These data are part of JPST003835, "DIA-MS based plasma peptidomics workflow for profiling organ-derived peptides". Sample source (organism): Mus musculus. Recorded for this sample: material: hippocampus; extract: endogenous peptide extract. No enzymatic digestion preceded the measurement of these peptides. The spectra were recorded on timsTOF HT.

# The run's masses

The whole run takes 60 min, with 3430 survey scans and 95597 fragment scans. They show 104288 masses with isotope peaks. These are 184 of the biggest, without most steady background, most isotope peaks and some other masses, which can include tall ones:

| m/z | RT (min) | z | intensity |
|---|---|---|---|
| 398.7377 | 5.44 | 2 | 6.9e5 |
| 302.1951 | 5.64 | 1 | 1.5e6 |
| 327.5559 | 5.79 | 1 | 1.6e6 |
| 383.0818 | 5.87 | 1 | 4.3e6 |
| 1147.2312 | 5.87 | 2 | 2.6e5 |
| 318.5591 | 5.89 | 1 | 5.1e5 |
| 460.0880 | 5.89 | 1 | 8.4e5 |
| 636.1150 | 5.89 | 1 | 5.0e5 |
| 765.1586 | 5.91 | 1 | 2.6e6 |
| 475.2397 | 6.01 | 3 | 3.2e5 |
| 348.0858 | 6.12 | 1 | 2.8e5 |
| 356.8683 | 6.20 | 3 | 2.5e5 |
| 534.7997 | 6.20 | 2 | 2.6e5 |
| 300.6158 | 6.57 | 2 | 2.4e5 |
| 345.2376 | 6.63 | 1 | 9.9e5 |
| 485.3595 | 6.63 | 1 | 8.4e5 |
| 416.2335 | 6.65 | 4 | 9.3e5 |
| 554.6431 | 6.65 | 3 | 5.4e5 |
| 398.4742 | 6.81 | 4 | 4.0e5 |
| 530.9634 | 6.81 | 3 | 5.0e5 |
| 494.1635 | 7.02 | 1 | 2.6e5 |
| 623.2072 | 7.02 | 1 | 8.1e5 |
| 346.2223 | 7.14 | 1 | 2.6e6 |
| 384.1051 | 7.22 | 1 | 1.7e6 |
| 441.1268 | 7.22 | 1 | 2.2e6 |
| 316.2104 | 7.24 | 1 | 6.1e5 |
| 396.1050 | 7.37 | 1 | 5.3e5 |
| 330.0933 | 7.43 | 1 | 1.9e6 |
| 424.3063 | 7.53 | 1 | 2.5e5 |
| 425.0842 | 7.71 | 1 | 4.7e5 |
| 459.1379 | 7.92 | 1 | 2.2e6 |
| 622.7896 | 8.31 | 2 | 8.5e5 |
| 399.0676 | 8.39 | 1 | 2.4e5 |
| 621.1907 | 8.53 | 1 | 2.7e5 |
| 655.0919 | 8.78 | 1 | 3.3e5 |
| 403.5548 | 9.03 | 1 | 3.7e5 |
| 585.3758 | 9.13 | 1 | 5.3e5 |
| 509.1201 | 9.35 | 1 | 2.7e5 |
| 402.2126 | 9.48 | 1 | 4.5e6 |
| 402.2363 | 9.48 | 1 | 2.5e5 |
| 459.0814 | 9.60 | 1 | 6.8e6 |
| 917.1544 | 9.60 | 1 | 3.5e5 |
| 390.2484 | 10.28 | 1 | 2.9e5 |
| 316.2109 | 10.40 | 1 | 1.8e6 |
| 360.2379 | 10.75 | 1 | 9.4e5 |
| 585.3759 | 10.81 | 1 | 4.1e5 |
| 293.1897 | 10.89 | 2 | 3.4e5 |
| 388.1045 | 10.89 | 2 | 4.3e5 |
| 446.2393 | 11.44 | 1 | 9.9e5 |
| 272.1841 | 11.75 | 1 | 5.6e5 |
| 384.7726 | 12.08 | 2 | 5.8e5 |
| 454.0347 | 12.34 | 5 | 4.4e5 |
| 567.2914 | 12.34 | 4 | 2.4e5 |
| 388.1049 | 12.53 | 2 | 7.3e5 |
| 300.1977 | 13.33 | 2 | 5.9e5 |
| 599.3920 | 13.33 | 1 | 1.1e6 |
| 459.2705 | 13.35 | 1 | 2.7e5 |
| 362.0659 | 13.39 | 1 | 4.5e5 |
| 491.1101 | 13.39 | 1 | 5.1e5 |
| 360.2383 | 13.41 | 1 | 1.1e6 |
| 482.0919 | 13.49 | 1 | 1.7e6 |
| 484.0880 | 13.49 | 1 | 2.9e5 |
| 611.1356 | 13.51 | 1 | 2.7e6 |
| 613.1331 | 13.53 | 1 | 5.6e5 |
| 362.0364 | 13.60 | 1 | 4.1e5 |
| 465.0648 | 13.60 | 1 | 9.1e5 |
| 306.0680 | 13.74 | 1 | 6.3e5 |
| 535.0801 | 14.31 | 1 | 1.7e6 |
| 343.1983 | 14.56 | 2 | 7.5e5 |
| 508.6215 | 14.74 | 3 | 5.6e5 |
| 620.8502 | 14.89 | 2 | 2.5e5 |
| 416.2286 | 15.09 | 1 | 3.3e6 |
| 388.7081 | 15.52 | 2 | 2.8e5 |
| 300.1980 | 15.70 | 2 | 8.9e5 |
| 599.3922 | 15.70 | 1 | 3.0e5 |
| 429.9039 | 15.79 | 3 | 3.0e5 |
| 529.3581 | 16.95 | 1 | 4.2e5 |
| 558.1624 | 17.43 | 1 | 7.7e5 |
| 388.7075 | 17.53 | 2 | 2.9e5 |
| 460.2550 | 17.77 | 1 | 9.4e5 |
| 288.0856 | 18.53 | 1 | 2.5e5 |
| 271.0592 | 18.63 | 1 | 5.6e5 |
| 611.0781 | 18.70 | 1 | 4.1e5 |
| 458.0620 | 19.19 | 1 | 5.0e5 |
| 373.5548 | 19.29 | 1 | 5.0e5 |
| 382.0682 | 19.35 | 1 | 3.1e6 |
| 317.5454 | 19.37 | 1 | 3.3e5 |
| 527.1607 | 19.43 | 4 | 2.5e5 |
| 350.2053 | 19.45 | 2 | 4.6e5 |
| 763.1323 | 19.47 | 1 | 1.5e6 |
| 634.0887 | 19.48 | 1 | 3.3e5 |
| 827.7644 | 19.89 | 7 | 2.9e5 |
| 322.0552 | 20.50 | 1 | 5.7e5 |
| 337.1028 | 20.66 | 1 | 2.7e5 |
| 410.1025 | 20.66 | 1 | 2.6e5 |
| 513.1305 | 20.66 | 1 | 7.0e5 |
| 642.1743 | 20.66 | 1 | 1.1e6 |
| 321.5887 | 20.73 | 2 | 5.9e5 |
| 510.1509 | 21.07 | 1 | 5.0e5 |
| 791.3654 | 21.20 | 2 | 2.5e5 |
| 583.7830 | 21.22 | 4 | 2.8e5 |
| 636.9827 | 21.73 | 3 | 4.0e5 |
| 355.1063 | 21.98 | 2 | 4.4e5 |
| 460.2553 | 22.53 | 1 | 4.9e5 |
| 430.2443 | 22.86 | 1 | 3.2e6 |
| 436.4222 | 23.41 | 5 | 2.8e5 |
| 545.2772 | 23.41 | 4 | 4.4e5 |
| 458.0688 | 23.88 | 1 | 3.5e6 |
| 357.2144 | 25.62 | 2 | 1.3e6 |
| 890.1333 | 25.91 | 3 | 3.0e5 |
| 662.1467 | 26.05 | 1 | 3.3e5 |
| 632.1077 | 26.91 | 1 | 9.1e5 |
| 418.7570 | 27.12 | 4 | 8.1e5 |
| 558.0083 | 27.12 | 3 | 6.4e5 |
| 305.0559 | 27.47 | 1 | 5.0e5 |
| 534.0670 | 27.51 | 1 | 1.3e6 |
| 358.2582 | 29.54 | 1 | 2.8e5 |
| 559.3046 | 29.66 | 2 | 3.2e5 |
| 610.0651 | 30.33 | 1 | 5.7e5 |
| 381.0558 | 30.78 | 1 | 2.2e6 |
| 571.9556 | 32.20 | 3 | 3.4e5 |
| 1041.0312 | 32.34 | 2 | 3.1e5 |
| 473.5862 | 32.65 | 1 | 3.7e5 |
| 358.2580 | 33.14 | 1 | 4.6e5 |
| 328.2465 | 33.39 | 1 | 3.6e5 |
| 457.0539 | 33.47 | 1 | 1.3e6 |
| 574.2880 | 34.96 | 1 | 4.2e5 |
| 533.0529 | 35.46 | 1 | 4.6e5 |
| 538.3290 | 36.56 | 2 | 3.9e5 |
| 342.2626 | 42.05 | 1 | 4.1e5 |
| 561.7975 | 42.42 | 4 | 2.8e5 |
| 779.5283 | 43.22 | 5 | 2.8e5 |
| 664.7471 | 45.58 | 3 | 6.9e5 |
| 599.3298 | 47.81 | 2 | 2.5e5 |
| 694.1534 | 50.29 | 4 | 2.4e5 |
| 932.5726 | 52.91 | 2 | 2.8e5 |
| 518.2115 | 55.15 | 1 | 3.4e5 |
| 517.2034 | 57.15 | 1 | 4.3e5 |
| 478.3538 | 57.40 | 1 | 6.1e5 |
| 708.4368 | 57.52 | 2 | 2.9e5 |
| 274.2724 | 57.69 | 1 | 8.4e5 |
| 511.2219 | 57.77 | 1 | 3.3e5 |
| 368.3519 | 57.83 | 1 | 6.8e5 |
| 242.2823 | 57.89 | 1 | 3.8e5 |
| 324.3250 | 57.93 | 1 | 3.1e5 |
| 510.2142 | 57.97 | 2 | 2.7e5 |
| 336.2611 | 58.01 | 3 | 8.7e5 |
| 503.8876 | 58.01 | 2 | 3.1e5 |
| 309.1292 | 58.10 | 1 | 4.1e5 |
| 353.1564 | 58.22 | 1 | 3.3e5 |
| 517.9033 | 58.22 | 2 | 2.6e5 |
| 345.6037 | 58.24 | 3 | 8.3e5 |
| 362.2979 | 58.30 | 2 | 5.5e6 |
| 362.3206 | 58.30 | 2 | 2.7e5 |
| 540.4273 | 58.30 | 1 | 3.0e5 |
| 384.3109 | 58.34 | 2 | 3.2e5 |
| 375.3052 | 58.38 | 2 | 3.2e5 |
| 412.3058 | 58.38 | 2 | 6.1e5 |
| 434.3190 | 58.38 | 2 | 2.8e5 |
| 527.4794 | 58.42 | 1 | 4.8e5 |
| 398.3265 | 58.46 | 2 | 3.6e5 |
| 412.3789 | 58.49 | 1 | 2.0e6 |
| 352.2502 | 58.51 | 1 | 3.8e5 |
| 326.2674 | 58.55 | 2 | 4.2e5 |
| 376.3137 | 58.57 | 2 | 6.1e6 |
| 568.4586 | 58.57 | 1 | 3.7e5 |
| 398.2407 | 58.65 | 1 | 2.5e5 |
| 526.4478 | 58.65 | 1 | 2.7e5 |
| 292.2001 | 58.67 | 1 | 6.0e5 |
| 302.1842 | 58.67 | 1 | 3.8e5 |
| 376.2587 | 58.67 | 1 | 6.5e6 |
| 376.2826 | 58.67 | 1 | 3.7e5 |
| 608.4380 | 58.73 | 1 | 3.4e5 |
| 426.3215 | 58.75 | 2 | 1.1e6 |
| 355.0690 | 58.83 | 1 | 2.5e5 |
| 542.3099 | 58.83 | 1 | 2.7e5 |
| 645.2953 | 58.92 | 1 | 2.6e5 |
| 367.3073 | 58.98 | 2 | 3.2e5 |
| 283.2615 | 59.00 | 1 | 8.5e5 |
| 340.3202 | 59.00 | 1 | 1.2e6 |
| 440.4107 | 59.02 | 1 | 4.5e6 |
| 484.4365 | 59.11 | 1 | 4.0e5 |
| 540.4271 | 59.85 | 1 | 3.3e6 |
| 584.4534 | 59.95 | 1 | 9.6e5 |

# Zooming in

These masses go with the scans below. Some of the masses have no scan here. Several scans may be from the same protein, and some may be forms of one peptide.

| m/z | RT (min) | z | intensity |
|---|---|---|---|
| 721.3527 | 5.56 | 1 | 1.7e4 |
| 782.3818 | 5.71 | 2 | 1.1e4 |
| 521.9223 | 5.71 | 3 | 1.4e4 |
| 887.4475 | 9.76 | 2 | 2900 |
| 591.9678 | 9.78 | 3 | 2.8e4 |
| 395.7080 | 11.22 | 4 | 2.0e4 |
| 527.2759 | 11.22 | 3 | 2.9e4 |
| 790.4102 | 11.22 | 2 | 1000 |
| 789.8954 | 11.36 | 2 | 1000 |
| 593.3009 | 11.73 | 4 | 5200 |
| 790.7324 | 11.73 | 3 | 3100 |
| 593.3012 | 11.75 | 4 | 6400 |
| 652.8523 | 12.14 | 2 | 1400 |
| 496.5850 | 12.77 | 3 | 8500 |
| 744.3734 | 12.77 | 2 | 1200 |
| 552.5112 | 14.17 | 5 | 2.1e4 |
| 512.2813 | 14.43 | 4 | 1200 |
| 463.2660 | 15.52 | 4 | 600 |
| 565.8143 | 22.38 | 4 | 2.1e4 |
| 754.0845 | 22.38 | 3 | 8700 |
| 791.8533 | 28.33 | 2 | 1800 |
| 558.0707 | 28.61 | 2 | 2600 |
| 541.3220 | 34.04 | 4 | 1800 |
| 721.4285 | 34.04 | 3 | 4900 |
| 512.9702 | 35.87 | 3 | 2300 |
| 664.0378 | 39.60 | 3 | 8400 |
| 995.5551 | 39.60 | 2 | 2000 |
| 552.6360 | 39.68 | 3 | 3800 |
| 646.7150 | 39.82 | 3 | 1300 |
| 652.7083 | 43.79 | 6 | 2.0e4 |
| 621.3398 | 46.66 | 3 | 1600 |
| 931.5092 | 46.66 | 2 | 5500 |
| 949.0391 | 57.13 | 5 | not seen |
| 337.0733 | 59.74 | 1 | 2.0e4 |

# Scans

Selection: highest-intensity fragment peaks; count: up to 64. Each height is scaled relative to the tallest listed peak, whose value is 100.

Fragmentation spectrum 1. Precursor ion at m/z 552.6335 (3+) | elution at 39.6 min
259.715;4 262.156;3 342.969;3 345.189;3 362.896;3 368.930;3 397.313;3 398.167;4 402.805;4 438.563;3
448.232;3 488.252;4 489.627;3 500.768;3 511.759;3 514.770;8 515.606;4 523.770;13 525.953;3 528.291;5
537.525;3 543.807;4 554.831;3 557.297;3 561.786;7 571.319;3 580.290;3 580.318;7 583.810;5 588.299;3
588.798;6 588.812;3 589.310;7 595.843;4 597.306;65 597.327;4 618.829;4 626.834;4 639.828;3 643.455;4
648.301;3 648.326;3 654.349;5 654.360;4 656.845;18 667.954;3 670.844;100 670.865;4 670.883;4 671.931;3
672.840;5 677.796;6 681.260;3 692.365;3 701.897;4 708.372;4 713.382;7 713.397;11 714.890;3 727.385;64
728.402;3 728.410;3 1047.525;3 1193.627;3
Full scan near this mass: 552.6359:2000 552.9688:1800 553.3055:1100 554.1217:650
Fragment ions:
| m/z | ion |
|---|---|
| 345.189 | b5^2 |
| 488.252 | b8^2 |
| 523.770 | b9^2 |
| 1193.627 | b10 |
| 597.306 | b10^2 |
| 670.844 | b11^2 |
| 727.385 | b12^2 |
| 514.770 | b9-H2O^2 |
| 588.299 | b10-H2O^2 |
| 588.798 | b10-NH3^2 |
Assignment: KQRFEQSAAFFLLA (0.90)
Protein: DmX-like protein 2 (Dmxl2, Q8BPN8)

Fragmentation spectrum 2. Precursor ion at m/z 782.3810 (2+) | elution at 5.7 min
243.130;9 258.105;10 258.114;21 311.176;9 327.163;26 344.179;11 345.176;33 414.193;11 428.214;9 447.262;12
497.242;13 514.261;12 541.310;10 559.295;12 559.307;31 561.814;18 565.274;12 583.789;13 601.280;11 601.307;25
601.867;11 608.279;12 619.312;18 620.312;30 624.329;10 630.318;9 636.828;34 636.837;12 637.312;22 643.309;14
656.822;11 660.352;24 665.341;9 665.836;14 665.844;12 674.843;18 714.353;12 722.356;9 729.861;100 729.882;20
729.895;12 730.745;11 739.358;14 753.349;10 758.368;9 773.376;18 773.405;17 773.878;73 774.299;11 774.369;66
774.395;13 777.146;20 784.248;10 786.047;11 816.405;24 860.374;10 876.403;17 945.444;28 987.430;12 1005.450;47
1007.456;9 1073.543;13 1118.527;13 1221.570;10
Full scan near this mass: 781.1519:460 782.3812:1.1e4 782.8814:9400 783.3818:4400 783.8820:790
Fragment ions:
| m/z | ion |
|---|---|
| 619.312 | y6 |
| 876.403 | y8 |
| 1005.450 | y9 |
| 1118.527 | y10 |
| 345.176 | b3 |
| 559.307 | b5 |
| 816.405 | b7 |
| 945.444 | b8 |
| 1073.543 | b9 |
| 601.307 | b10^2 |
| 636.828 | b11^2 |
| 665.341 | b12^2 |
| 729.861 | b13^2 |
| 987.430 | y9-H2O |
| 601.280 | y11-H2O^2 |
| 327.163 | b3-H2O |
| 428.214 | b4-H2O |
| 656.822 | b12-NH3^2 |
| 773.376 | precursor-H2O^2 |
| 773.878 | precursor-NH3^2 |
| 344.179 | internal-ETI |
| 514.261 | internal-QEKQ |
| 665.836 | b12^2 M+1 |
| 665.844 | b12^2 M+1 |
Assignment: SKETIEQEKQAGES (0.99)
Protein: Thymosin beta-4 (Tmsb4x, P20065)

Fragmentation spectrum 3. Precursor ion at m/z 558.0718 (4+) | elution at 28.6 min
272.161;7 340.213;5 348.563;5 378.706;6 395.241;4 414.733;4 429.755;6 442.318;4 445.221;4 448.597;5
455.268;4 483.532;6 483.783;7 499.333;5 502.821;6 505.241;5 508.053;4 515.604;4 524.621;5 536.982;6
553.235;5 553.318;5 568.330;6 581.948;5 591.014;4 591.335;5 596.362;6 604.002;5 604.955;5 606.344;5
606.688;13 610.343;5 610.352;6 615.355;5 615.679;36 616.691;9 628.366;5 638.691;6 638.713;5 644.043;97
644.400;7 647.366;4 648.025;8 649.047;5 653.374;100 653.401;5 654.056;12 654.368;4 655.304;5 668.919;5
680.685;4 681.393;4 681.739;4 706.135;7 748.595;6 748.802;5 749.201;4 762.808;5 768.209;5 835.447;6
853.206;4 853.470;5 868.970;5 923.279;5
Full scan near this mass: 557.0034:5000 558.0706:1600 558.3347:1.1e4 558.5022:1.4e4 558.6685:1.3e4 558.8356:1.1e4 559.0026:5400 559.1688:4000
Fragment ions: none
Assignment: LAGPPITSPPGGLAPRPGAYLKV (0.25) or PRPLDAWLVPLFFATLM(ox)LL (0.05) or other (0.70)
More than one sequence is compatible with the scan.
Protein: DNA repair-scaffolding protein (Spidr, Q8BGX7), if the peptide is right

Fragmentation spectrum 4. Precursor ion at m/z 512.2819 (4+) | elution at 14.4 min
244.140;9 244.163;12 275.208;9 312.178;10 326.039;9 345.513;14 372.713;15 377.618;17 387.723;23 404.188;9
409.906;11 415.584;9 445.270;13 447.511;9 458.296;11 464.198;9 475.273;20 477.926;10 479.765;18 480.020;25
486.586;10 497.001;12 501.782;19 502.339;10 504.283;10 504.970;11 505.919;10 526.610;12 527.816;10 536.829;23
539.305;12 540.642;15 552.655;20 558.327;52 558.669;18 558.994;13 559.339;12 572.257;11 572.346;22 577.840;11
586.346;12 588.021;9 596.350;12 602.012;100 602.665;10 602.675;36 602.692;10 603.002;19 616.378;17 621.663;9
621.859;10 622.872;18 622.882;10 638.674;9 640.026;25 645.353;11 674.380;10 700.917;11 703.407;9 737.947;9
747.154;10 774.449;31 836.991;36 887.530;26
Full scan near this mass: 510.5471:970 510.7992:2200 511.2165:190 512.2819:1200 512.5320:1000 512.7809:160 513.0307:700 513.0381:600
Fragment ions:
| m/z | ion |
|---|---|
| 275.208 | y2 |
| 502.339 | y4 |
| 616.378 | y5 |
| 703.407 | y6 |
| 774.449 | y7 |
| 387.723 | y7^2 |
| 887.530 | y8 |
| 536.829 | y10^2 |
| 572.346 | y11^2 |
| 622.872 | y12^2 |
| 415.584 | y12^3 |
| 700.917 | y14^2 |
| 836.991 | y17^2 |
| 558.327 | y17^3 |
| 602.012 | y18^3 |
Assignment: (ac)-AEMGSKGVTAGKIASNVQKK (0.99)
Protein: Myc box-dependent-interacting protein 1 (Bin1, O08539)

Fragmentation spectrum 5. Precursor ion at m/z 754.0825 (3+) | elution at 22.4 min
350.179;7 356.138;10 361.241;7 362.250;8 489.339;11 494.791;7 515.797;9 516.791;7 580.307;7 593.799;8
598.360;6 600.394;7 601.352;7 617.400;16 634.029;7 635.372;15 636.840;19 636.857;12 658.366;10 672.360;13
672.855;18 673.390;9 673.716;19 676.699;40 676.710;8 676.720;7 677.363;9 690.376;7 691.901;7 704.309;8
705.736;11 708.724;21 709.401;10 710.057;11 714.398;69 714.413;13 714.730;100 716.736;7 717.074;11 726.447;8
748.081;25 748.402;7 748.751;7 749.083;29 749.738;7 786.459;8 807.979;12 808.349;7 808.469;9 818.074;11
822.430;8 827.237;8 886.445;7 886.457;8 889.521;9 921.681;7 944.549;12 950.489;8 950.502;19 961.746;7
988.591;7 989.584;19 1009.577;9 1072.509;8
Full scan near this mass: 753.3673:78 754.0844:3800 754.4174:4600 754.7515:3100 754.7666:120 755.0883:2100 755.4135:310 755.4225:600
Compared with scan 4, the neutral mass is about 214.13 Da heavier. Shifted by that mass, divided by the ion's charge: that scan's y2 to 489.339 (y4 here), y7 to 988.591 (y9 here), y7^2 to 494.791 (y9^2 here), y14^2 to 807.979 (y16^2 here), y18^3 to 673.390 (y20^3 here).
Fragment ions:
| m/z | ion |
|---|---|
| 361.241 | y3 |
| 489.339 | y4 |
| 617.400 | y5 |
| 988.591 | y9 |
| 494.791 | y9^2 |
| 807.979 | y16^2 |
| 1009.577 | y20^2 |
| 673.390 | y20^3 |
| 636.840 | b13^2 |
| 672.360 | b14^2 |
| 822.430 | b17^2 |
| 886.457 | b18^2 |
| 950.502 | b19^2 |
| 635.372 | y12-NH3^2 |
| 748.081 | precursor-H2O^3 |
| 748.402 | precursor-NH3^3 |
Assignment: (ac)-AEMGSKGVTAGKIASNVQKKLT (0.90)
Protein: Myc box-dependent-interacting protein 1 (Bin1, O08539)

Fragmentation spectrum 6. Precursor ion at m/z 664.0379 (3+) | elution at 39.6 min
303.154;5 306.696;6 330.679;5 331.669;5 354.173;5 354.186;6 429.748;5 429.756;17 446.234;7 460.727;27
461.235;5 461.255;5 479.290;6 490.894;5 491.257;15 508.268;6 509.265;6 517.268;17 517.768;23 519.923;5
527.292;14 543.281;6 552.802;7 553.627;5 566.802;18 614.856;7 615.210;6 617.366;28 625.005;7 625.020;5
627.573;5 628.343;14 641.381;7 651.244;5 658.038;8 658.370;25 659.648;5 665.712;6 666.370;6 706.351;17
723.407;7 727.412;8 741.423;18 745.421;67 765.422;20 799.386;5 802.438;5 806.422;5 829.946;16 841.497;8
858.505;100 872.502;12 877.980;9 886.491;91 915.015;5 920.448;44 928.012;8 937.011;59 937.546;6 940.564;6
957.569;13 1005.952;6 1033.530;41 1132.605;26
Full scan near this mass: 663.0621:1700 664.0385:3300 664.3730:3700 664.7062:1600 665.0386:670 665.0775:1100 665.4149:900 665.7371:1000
Fragment ions:
| m/z | ion |
|---|---|
| 461.255 | y4 |
| 617.366 | y5 |
| 745.421 | y6 |
| 858.505 | y7 |
| 429.756 | y7^2 |
| 957.569 | y8 |
| 479.290 | y8^2 |
| 491.257 | b4 |
| 303.154 | b5^2 |
| 706.351 | b6 |
| 920.448 | b8 |
| 460.727 | b8^2 |
| 1033.530 | b9 |
| 517.268 | b9^2 |
| 1132.605 | b10 |
| 566.802 | b10^2 |
| 765.422 | b13^2 |
| 829.946 | b14^2 |
| 886.491 | b15^2 |
| 937.011 | b16^2 |
| 727.412 | y6-H2O |
| 741.423 | y13-H2O^2 |
| 508.268 | b9-H2O^2 |
| 877.980 | b15-NH3^2 |
| 928.012 | b16-H2O^2 |
| 658.038 | precursor-H2O^3 |
| 527.292 | internal-IQRE |
Assignment: KSFQNTVDLVIQRELTV (0.99)
Protein: Leucine-rich repeat-containing protein 7 (Lrrc7, Q80TE7)

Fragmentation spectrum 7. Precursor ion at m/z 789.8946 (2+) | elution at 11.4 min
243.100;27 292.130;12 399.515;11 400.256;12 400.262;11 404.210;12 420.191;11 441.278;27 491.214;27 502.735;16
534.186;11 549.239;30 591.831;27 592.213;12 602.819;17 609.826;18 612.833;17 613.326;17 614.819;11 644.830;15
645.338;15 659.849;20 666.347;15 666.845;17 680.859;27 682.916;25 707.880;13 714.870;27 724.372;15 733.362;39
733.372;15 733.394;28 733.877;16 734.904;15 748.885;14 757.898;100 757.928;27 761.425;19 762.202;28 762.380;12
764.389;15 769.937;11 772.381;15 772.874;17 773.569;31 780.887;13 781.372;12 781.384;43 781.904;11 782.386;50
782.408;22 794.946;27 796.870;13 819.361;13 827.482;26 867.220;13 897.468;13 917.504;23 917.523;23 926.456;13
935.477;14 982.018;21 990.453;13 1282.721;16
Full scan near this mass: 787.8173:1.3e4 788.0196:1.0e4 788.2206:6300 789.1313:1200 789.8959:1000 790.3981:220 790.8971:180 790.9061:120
Fragment ions:
| m/z | ion |
|---|---|
| 404.210 | y4 |
| 761.425 | y8 |
| 917.504 | y10 |
| 733.372 | y15^2 |
| 243.100 | b2 |
| 534.186 | b5 |
| 990.453 | b10 |
| 644.830 | b13^2 |
| 659.849 | y14-H2O^2 |
| 724.372 | y15-H2O^2 |
| 926.456 | b10-CH4SO |
| 714.870 | b15-H2O^2 |
| 757.898 | precursor-CH4SO^2 |
| 780.887 | precursor-H2O^2 |
| 781.384 | precursor-NH3^2 |
| 645.338 | b13^2 M+1 |
| 733.877 | y15^2 M+1 |
Assignment: (ac)-AEM(ox)GSKGVTAGKIASN (0.99)
Protein: Myc box-dependent-interacting protein 1 (Bin1, O08539)

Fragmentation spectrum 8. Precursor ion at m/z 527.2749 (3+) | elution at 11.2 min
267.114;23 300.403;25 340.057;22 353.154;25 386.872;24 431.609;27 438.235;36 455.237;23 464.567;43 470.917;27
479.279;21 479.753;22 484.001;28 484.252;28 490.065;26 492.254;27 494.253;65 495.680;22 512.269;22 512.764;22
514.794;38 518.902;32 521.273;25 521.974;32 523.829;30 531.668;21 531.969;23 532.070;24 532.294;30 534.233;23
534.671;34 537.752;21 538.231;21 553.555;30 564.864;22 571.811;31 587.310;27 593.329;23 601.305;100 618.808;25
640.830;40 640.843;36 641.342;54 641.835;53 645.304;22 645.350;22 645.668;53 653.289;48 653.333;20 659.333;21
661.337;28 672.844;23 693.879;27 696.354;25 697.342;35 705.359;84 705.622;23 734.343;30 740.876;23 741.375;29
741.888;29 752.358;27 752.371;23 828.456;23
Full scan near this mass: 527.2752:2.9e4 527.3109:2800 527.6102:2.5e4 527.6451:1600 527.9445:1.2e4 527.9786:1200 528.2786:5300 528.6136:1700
Fragment ions:
| m/z | ion |
|---|---|
| 438.235 | y4 |
| 601.305 | y5 |
| 828.456 | y7 |
| 514.794 | y9^2 |
| 640.830 | y11^2 |
| 705.359 | y12^2 |
| 740.876 | y13^2 |
| 494.253 | y13^3 |
| 752.358 | b7 |
| 653.333 | b11^2 |
| 696.354 | y12-H2O^2 |
| 534.233 | b5-H2O |
| 734.343 | b7-H2O |
| 672.844 | b12-H2O^2 |
| 521.273 | precursor-H2O^3 |
| 741.375 | y13^2 M+1 |
Assignment: VAEHDVTVKYYGKA (0.98)
Protein: Xaa-Arg dipeptidase (Pm20d2, A3KG59)

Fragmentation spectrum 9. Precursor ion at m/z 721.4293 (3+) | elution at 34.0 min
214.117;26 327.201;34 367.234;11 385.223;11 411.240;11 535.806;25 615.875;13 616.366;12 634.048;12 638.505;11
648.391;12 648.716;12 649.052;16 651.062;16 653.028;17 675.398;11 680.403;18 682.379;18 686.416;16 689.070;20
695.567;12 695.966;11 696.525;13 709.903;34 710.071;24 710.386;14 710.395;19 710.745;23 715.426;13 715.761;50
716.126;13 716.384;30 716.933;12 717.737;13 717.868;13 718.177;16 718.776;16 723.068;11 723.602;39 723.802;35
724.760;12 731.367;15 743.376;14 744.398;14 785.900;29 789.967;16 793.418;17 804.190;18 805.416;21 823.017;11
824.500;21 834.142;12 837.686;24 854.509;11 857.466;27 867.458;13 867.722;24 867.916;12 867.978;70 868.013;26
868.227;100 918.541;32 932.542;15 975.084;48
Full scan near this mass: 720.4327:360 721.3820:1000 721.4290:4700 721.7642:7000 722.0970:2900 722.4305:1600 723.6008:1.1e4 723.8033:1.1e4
Fragment ions:
| m/z | ion |
|---|---|
| 675.398 | y7 |
| 932.542 | y10 |
| 648.391 | y13^2 |
| 824.500 | y16^2 |
| 868.013 | y17^2 |
| 918.541 | y18^2 |
| 975.084 | y19^2 |
| 214.117 | b2 |
| 327.201 | b3 |
| 615.875 | b11^2 |
| 715.426 | precursor-H2O^3 |
| 715.761 | precursor-NH3^3 |
Assignment: VNITSPVRLIHGTVGKSALLS (0.90)
Protein: Hepatic and glial cell adhesion molecule (Hepacam, Q640R3)

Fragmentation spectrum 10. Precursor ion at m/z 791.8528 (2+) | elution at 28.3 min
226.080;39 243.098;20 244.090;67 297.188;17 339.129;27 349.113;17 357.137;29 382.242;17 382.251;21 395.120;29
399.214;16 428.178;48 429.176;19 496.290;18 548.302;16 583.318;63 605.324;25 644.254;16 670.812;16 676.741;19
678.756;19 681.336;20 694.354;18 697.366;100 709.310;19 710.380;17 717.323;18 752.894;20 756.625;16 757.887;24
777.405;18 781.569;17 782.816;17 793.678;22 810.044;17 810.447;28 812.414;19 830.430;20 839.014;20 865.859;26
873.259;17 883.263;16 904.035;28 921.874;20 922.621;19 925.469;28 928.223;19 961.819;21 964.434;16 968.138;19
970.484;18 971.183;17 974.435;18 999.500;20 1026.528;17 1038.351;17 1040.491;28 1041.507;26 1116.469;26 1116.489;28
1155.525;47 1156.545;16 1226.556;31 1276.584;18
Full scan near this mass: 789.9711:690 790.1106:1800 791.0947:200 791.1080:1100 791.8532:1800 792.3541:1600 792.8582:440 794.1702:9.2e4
Fragment ions:
| m/z | ion |
|---|---|
| 382.242 | y3 |
| 496.290 | y4 |
| 583.318 | y5 |
| 697.366 | y6 |
| 810.447 | y7 |
| 925.469 | y8 |
| 1040.491 | y9 |
| 1155.525 | y10 |
| 1226.556 | y11 |
| 670.812 | y12^2 |
| 243.098 | b2 |
| 357.137 | b3 |
| 428.178 | b4 |
| 339.129 | b3-H2O |
Assignment: (ac)-AENADDDLNSNLLH (0.99)
Protein: Glucose 1,6-bisphosphate synthase (Pgm2l1, Q8CAA7)

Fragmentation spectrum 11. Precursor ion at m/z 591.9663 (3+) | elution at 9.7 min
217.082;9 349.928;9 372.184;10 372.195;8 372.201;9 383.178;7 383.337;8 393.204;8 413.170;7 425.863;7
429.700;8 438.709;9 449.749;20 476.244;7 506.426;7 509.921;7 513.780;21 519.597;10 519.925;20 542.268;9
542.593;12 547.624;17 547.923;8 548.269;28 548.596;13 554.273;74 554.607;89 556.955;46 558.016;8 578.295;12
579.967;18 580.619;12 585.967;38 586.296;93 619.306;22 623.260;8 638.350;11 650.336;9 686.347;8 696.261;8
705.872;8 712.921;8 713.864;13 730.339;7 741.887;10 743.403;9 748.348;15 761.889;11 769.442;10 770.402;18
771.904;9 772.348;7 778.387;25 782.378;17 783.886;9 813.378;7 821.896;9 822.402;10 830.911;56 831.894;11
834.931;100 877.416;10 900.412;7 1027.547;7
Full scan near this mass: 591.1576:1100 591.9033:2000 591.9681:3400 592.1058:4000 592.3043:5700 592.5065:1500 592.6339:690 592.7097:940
Compared with scan 2, the neutral mass is about 210.13 Da heavier. Shared peaks include scan 2's y6. Shifted by that mass, divided by the ion's charge: scan 2's b5 to 769.442 (b7 here), b11^2 to 741.887 (b13^2 here), b12^2 to 770.402 (b14^2 here), b13^2 to 834.931 (b15^2 here).
Fragment ions:
| m/z | ion |
|---|---|
| 619.306 | y6 |
| 748.348 | y7 |
| 438.709 | y8^2 |
| 782.378 | y14^2 |
| 830.911 | y15^2 |
| 554.273 | y15^3 |
| 769.442 | b7 |
| 449.749 | b8^2 |
| 513.780 | b9^2 |
| 578.295 | b10^2 |
| 741.887 | b13^2 |
| 770.402 | b14^2 |
| 834.931 | b15^2 |
| 217.082 | y2-H2O |
| 730.339 | y7-H2O |
| 429.700 | y8-H2O^2 |
| 821.896 | y15-H2O^2 |
| 822.402 | y15-NH3^2 |
| 638.350 | b6-H2O |
| 761.889 | b14-NH3^2 |
| 585.967 | precursor-H2O^3 |
| 586.296 | precursor-NH3^3 |
| 554.607 | y15^3 M+1 |
Assignment: LPSKETIEQEKQAGES (0.99)
Protein: Thymosin beta-4 (Tmsb4x, P20065)

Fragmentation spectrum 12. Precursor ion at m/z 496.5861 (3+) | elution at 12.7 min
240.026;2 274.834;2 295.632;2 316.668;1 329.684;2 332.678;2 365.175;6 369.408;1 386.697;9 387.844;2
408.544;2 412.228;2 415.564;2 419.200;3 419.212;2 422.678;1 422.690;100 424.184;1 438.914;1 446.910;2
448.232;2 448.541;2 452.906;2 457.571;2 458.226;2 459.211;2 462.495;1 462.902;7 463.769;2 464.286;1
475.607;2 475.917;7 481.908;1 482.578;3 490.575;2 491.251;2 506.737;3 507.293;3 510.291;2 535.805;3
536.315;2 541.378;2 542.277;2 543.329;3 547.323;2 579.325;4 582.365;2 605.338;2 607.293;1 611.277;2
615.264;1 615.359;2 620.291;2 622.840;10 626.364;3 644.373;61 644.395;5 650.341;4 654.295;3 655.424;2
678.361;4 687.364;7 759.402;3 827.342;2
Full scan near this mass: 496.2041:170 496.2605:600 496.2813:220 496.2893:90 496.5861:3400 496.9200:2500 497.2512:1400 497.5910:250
Fragment ions:
| m/z | ion |
|---|---|
| 547.323 | y5 |
| 644.373 | y6 |
| 759.402 | y7 |
| 458.226 | b3 |
| 365.175 | b5^2 |
| 422.690 | b6^2 |
| 506.737 | b8^2 |
| 626.364 | y6-H2O |
| 827.342 | b6-NH3 |
| 490.575 | precursor-H2O^3 |
| 412.228 | internal-PASR |
Assignment: (ac)-MQRRDDPASRLT (0.90)
Protein: KH domain-containing, RNA-binding, signal transduction-associated protein 1 (Khdrbs1, Q60749)

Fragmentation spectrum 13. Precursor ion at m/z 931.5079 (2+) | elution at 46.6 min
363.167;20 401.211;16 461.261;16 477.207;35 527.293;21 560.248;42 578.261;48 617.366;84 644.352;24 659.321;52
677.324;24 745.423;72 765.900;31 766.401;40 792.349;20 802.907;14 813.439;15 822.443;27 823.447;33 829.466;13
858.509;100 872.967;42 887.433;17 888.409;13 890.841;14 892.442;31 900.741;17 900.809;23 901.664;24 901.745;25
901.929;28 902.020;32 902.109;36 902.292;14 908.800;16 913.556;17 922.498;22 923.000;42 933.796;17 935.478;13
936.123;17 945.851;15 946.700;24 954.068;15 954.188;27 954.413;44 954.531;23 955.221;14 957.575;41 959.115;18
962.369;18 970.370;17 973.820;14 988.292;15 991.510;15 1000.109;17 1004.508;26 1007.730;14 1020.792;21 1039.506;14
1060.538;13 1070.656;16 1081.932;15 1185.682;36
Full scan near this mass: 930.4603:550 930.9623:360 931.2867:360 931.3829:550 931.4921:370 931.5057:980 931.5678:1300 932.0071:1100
Compared with scan 6, the neutral mass is about 128.09 Da lighter. The peaks in common include that scan's y4, y5, y6, y7 and y8. Moved by the same mass, divided by the ion's charge: scan 6's b4 to 363.167 (b3 here), b6 to 578.261 (b5 here), b8 to 792.349 (b7 here), b10 to 1004.508 (b9 here), b14^2 to 765.900 (b13^2 here).
Fragment ions:
| m/z | ion |
|---|---|
| 461.261 | y4 |
| 617.366 | y5 |
| 745.423 | y6 |
| 858.509 | y7 |
| 957.575 | y8 |
| 1070.656 | y9 |
| 1185.682 | y10 |
| 363.167 | b3 |
| 477.207 | b4 |
| 578.261 | b5 |
| 677.324 | b6 |
| 792.349 | b7 |
| 1004.508 | b9 |
| 765.900 | b13^2 |
| 822.443 | b14^2 |
| 872.967 | b15^2 |
| 560.248 | b5-H2O |
| 659.321 | b6-H2O |
| 887.433 | b8-H2O |
| 888.409 | b8-NH3 |
| 813.439 | b14-H2O^2 |
| 922.498 | precursor-H2O^2 |
| 923.000 | precursor-NH3^2 |
| 527.293 | internal-IQRE |
| 766.401 | b13^2 M+1 |
Assignment: SFQNTVDLVIQRELTV (0.99)
Protein: Leucine-rich repeat-containing protein 7 (Lrrc7, Q80TE7)

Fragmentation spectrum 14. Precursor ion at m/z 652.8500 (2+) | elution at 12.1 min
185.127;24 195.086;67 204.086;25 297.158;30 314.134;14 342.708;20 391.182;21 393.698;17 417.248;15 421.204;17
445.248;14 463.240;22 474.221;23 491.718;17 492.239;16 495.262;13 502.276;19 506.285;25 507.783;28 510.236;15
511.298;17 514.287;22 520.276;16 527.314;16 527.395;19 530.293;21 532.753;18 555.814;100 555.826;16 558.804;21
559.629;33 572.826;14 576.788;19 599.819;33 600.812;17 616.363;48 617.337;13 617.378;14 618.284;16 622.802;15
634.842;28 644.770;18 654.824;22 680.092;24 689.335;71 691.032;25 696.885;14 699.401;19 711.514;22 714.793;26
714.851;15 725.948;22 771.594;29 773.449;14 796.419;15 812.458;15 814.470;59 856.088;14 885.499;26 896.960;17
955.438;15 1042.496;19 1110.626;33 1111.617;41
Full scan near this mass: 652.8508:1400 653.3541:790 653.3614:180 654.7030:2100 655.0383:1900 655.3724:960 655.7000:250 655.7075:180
Fragment ions:
| m/z | ion |
|---|---|
| 616.363 | y6 |
| 814.470 | y8 |
| 885.499 | y9 |
| 1110.626 | y11 |
| 555.814 | y11^2 |
| 195.086 | b2 |
| 689.335 | b7 |
| 393.698 | b8^2 |
| 514.287 | b10^2 |
| 699.401 | y7-H2O |
| 599.819 | b12-NH3^2 |
| 297.158 | internal-PQA |
| 527.314 | internal-PKLST |
Assignment: GHPQAPTPKLSTA (0.99)
Protein: Inositol-3-phosphate synthase 1 (Isyna1, Q9JHU9)

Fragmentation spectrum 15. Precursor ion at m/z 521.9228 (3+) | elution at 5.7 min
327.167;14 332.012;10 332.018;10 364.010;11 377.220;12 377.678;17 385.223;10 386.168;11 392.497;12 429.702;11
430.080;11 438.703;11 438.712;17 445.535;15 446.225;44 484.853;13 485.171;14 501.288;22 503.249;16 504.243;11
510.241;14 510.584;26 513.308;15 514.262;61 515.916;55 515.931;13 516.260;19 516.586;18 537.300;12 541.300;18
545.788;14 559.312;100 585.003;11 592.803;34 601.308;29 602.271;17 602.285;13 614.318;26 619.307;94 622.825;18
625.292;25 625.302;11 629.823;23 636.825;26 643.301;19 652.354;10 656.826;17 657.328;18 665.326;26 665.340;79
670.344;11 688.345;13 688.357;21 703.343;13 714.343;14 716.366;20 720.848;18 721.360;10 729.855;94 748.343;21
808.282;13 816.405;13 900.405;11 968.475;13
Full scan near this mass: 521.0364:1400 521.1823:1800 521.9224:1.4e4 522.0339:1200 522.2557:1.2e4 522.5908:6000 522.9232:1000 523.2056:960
Same neutral mass as scan 2, in a different charge state and at about the same time. Shared peaks include that scan's b5, b7, b10^2, b11^2, b12^2, b13^2 and y6.
Fragment ions:
| m/z | ion |
|---|---|
| 619.307 | y6 |
| 748.343 | y7 |
| 438.703 | y8^2 |
| 446.225 | b4 |
| 559.312 | b5 |
| 688.357 | b6 |
| 816.405 | b7 |
| 601.308 | b10^2 |
| 636.825 | b11^2 |
| 665.340 | b12^2 |
| 729.855 | b13^2 |
| 602.271 | y6-NH3 |
| 429.702 | y8-H2O^2 |
| 327.167 | b3-H2O |
| 541.300 | b5-H2O |
| 670.344 | b6-H2O |
| 592.803 | b10-NH3^2 |
| 656.826 | b12-NH3^2 |
| 720.848 | b13-H2O^2 |
| 515.916 | precursor-H2O^3 |
| 386.168 | internal-QAGE |
| 514.262 | internal-QEKQ |
| 657.328 | b12-NH3^2 M+1 |
Assignment: SKETIEQEKQAGES (0.99)
Protein: Thymosin beta-4 (Tmsb4x, P20065)

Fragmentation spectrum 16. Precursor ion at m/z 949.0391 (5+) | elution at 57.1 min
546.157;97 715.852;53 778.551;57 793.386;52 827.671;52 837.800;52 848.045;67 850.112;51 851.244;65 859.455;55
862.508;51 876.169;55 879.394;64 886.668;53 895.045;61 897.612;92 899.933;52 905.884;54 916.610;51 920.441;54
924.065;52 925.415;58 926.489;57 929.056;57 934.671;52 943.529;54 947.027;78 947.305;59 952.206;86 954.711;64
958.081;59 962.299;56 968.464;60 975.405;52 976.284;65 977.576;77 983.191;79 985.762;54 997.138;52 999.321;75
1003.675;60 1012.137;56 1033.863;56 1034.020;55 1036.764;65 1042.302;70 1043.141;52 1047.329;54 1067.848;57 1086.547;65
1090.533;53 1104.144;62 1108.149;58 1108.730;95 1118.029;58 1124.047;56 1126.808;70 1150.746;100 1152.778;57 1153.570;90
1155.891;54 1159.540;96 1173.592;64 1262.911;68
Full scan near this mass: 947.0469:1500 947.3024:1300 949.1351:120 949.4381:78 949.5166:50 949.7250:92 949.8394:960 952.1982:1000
Fragment ions: none
Assignment: no peptide assigned

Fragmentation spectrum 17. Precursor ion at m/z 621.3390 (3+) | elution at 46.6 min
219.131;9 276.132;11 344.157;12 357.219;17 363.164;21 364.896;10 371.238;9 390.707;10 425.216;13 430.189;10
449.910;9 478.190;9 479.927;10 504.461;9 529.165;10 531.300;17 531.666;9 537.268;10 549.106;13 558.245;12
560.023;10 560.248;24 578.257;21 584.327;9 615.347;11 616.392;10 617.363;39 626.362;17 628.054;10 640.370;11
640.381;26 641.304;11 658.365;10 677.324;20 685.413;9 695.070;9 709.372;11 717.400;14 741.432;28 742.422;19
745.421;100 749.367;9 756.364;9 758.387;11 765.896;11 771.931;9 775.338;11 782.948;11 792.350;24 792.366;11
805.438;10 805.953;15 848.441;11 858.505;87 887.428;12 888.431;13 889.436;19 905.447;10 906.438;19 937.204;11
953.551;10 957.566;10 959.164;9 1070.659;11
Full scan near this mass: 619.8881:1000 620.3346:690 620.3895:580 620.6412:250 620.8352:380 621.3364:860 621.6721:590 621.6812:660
Same neutral mass as scan 13, at another charge and at about the same time. Shared peaks include that scan's b6, b7, b13^2, y5, y6, y7, y8 and y9.
Fragment ions:
| m/z | ion |
|---|---|
| 219.131 | y2 |
| 617.363 | y5 |
| 745.421 | y6 |
| 858.505 | y7 |
| 957.566 | y8 |
| 1070.659 | y9 |
| 363.164 | b3 |
| 578.257 | b5 |
| 677.324 | b6 |
| 792.350 | b7 |
| 905.447 | b8 |
| 765.896 | b13^2 |
| 741.432 | y13-H2O^2 |
| 805.438 | y14-H2O^2 |
| 805.953 | y14-NH3^2 |
| 560.248 | b5-H2O |
| 775.338 | b7-NH3 |
| 887.428 | b8-H2O |
| 615.347 | precursor-H2O^3 |
| 276.132 | internal-FQ |
| 344.157 | internal-QNT |
| 888.431 | b8-H2O M+1 |
Assignment: SFQNTVDLVIQRELTV (0.99)
Protein: Leucine-rich repeat-containing protein 7 (Lrrc7, Q80TE7)

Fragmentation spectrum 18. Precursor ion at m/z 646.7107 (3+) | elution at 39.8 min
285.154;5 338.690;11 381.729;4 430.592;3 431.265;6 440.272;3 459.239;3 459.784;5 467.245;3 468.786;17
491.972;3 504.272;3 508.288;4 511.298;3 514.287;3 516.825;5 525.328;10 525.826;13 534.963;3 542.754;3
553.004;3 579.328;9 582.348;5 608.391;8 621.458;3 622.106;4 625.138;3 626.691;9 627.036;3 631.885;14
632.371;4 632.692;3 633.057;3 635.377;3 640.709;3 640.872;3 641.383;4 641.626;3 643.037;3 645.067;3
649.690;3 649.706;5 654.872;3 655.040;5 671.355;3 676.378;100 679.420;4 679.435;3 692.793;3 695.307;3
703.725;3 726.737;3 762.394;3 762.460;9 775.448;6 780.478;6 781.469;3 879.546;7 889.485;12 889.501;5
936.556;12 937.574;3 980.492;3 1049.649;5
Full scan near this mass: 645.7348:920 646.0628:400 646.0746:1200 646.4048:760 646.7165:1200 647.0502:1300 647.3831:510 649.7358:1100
Fragment ions:
| m/z | ion |
|---|---|
| 508.288 | y4 |
| 579.328 | y5 |
| 676.378 | y6 |
| 338.690 | y6^2 |
| 775.448 | y7 |
| 889.485 | y8 |
| 608.391 | b6 |
| 679.420 | b7 |
| 780.478 | b8 |
| 879.546 | b9 |
| 440.272 | b9^2 |
| 936.556 | b10 |
| 468.786 | b10^2 |
| 1049.649 | b11 |
| 525.328 | b11^2 |
| 582.348 | b12^2 |
| 631.885 | b13^2 |
| 762.460 | b8-H2O |
| 381.729 | b8-H2O^2 |
| 431.265 | b9-H2O^2 |
| 459.784 | b10-H2O^2 |
| 640.709 | precursor-H2O^3 |
| 285.154 | internal-GLN |
| 511.298 | internal-PASVR |
Assignment: AARPLVATVGLNVPASVRF (0.99)
Protein: Cytochrome b-c1 complex subunit Rieske, mitochondrial (Uqcrfs1, Q9CR68)

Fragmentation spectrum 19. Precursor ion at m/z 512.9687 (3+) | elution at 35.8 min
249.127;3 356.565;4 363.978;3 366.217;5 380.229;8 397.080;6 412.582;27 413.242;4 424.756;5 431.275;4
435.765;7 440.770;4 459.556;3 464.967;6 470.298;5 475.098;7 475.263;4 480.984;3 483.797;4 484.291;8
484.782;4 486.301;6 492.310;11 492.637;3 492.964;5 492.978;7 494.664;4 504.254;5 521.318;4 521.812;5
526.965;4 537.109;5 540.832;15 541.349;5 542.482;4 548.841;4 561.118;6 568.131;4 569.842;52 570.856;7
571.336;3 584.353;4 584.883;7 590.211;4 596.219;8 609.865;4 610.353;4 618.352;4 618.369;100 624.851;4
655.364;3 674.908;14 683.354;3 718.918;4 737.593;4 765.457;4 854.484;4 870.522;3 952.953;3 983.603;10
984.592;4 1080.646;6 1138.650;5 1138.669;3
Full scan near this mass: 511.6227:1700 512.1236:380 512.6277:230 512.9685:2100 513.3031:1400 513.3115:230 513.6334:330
Fragment ions:
| m/z | ion |
|---|---|
| 521.318 | y8^2 |
| 1138.669 | y9 |
| 569.842 | y9^2 |
| 618.369 | y10^2 |
| 412.582 | y10^3 |
| 674.908 | y11^2 |
| 609.865 | y10-NH3^2 |
Assignment: TSLPPLYRVQLLH (0.90)
Protein: DmX-like protein 2 (Dmxl2, Q8BPN8)

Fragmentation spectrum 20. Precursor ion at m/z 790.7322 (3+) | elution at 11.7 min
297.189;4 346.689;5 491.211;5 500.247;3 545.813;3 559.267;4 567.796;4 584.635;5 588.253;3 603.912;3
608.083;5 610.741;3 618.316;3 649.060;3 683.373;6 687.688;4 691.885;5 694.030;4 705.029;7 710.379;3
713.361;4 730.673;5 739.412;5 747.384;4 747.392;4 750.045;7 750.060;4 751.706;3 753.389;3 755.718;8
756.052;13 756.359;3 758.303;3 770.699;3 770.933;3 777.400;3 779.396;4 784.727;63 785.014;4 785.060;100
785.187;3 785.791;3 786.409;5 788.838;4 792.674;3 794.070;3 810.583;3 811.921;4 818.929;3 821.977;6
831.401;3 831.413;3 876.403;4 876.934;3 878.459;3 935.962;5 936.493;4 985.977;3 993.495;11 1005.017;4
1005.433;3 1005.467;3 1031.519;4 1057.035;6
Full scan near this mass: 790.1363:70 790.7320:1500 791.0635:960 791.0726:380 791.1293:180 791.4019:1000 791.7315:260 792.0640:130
Fragment ions:
| m/z | ion |
|---|---|
| 491.211 | y5 |
| 876.403 | y8 |
| 1005.433 | y9 |
| 935.962 | y17^2 |
| 1057.035 | y19^2 |
| 705.029 | y19^3 |
| 500.247 | b4 |
| 710.379 | b6 |
| 683.373 | b12^2 |
| 811.921 | b14^2 |
| 878.459 | y16-H2O^2 |
| 346.689 | b6-H2O^2 |
| 567.796 | b10-NH3^2 |
| 618.316 | b11-NH3^2 |
| 1031.519 | b18-NH3^2 |
| 784.727 | precursor-H2O^3 |
| 785.060 | precursor-NH3^3 |
Assignment: QEKNPLPSKETIEQEKQAGES (0.90)
Protein: Thymosin beta-4 (Tmsb4x, P20065)

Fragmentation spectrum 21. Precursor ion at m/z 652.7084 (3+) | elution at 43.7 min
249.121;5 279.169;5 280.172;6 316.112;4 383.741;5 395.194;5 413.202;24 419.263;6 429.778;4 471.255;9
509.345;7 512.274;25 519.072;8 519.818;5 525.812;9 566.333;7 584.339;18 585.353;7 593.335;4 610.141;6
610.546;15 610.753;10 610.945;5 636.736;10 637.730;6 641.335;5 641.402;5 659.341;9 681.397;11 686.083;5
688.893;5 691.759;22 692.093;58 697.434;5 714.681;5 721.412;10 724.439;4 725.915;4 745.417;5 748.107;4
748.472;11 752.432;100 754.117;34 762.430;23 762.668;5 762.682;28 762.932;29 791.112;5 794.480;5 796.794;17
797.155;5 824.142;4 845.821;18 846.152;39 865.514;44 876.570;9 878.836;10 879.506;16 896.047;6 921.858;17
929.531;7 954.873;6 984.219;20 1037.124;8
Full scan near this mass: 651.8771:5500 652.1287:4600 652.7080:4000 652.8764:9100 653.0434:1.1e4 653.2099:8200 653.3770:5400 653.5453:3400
Fragment ions:
| m/z | ion |
|---|---|
| 279.169 | y2 |
| 762.430 | y7 |
| 752.432 | b8 |
| 865.514 | b9 |
Assignment: GSRAPLGLLLICLCLPGLF (0.60) or other (0.40)
Protein: Uncharacterized protein C6orf15 homolog (Stg, Q8BM15), if the peptide is right

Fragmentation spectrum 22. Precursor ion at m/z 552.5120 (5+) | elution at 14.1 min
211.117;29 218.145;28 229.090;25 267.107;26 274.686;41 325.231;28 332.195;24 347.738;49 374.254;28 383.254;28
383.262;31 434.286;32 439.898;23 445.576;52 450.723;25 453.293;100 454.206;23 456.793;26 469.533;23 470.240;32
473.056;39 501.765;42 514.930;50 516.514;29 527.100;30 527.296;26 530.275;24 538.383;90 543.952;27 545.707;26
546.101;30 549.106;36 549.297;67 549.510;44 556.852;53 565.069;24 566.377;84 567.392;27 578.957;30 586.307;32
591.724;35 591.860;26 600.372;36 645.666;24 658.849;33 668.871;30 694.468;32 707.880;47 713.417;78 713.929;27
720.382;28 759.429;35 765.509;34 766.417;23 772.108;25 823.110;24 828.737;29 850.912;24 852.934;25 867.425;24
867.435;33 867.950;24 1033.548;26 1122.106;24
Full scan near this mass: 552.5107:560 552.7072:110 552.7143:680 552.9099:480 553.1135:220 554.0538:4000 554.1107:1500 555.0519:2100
Fragment ions: none
Assignment: none found

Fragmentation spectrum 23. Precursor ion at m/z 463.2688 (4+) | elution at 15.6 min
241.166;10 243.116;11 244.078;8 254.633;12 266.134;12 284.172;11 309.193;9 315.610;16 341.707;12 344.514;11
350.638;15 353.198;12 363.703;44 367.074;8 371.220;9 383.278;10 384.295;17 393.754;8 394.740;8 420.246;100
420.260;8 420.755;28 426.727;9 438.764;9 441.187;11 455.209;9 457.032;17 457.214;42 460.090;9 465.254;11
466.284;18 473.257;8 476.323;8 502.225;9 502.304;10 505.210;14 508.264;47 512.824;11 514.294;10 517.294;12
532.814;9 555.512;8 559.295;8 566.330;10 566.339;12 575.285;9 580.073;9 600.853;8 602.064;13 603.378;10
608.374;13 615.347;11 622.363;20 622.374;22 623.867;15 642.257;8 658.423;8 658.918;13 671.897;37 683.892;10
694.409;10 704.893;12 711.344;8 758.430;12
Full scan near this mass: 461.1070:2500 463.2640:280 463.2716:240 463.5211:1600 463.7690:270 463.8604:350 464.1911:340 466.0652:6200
Fragment ions:
| m/z | ion |
|---|---|
| 284.172 | y2 |
| 508.264 | y4 |
| 254.633 | y4^2 |
| 457.214 | b4 |
| 363.703 | b6^2 |
| 420.246 | b7^2 |
| 517.294 | b9^2 |
| 622.363 | b11^2 |
| 671.897 | b12^2 |
| 353.198 | y3-H2O |
| 383.278 | internal-IRI |
Assignment: RGQDIRIPPPLVHSKH (0.90)
Protein: Creatine kinase U-type, mitochondrial (Ckmt1, P30275)

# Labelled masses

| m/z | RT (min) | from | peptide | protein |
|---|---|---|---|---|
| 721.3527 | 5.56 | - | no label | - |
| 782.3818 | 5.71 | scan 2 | SKETIEQEKQAGES | Tmsb4x |
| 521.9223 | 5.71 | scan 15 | SKETIEQEKQAGES | Tmsb4x |
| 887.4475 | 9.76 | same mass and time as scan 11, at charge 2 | LPSKETIEQEKQAGES | Tmsb4x |
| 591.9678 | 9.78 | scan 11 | LPSKETIEQEKQAGES | Tmsb4x |
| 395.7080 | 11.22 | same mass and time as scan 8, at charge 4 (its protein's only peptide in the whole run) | VAEHDVTVKYYGKA | Pm20d2 (rests on one peptide) |
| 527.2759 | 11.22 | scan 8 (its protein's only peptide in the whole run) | VAEHDVTVKYYGKA | Pm20d2 (rests on one peptide) |
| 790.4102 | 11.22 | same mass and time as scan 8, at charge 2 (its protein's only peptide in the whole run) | VAEHDVTVKYYGKA | Pm20d2 (rests on one peptide) |
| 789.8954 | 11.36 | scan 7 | (ac)-AEM(ox)GSKGVTAGKIASN | Bin1 |
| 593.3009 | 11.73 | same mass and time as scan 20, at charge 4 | QEKNPLPSKETIEQEKQAGES | Tmsb4x |
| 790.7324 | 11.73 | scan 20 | QEKNPLPSKETIEQEKQAGES | Tmsb4x |
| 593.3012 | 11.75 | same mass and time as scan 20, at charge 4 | QEKNPLPSKETIEQEKQAGES | Tmsb4x |
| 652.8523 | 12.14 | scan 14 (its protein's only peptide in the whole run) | GHPQAPTPKLSTA | Isyna1 (rests on one peptide) |
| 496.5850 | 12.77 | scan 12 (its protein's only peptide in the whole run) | (ac)-MQRRDDPASRLT | Khdrbs1 (rests on one peptide) |
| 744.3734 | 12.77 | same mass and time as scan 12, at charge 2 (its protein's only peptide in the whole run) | (ac)-MQRRDDPASRLT | Khdrbs1 (rests on one peptide) |
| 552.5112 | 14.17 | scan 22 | no label | - |
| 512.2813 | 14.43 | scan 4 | (ac)-AEMGSKGVTAGKIASNVQKK | Bin1 |
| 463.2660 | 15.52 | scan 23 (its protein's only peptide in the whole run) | RGQDIRIPPPLVHSKH | Ckmt1 (rests on one peptide) |
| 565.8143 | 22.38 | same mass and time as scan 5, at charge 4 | (ac)-AEMGSKGVTAGKIASNVQKKLT | Bin1 |
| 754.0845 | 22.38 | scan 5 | (ac)-AEMGSKGVTAGKIASNVQKKLT | Bin1 |
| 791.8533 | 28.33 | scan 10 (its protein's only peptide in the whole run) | (ac)-AENADDDLNSNLLH | Pgm2l1 (rests on one peptide) |
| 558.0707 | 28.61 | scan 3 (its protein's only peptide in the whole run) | LAGPPITSPPGGLAPRPGAYLKV (only a guess) | Spidr, if the peptide is right (rests on one peptide) |
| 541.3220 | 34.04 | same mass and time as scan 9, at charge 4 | VNITSPVRLIHGTVGKSALLS | Hepacam |
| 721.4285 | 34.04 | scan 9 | VNITSPVRLIHGTVGKSALLS | Hepacam |
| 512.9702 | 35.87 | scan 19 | TSLPPLYRVQLLH | Dmxl2 |
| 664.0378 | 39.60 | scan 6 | KSFQNTVDLVIQRELTV | Lrrc7 |
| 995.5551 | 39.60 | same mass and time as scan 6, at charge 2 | KSFQNTVDLVIQRELTV | Lrrc7 |
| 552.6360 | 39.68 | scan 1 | KQRFEQSAAFFLLA | Dmxl2 |
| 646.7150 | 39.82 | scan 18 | AARPLVATVGLNVPASVRF | Uqcrfs1 |
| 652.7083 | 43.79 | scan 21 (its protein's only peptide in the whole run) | GSRAPLGLLLICLCLPGLF (uncertain) | Stg, if the peptide is right (rests on one peptide) |
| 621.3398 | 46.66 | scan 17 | SFQNTVDLVIQRELTV | Lrrc7 |
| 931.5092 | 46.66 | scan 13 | SFQNTVDLVIQRELTV | Lrrc7 |
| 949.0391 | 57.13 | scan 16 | no label | - |
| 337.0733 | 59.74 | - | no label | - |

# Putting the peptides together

- Scans 1 and 19: 2 peptides of DmX-like protein 2 (Dmxl2, Q8BPN8). These scans cover residues 1580-1592 and 1717-1730 of its 3032 residues.
- Scans 2, 11, 15 and 20: 3 peptides of Thymosin beta-4 (Tmsb4x, P20065). These scans cover residues 30-50 of its 50 residues.
- Scans 4, 5 and 7: 3 peptides of Myc box-dependent-interacting protein 1 (Bin1, O08539). These scans cover residues 2-23 of its 588 residues.
- Scans 6, 13 and 17: 2 peptides of Leucine-rich repeat-containing protein 7 (Lrrc7, Q80TE7). These scans cover residues 1474-1490 of its 1490 residues.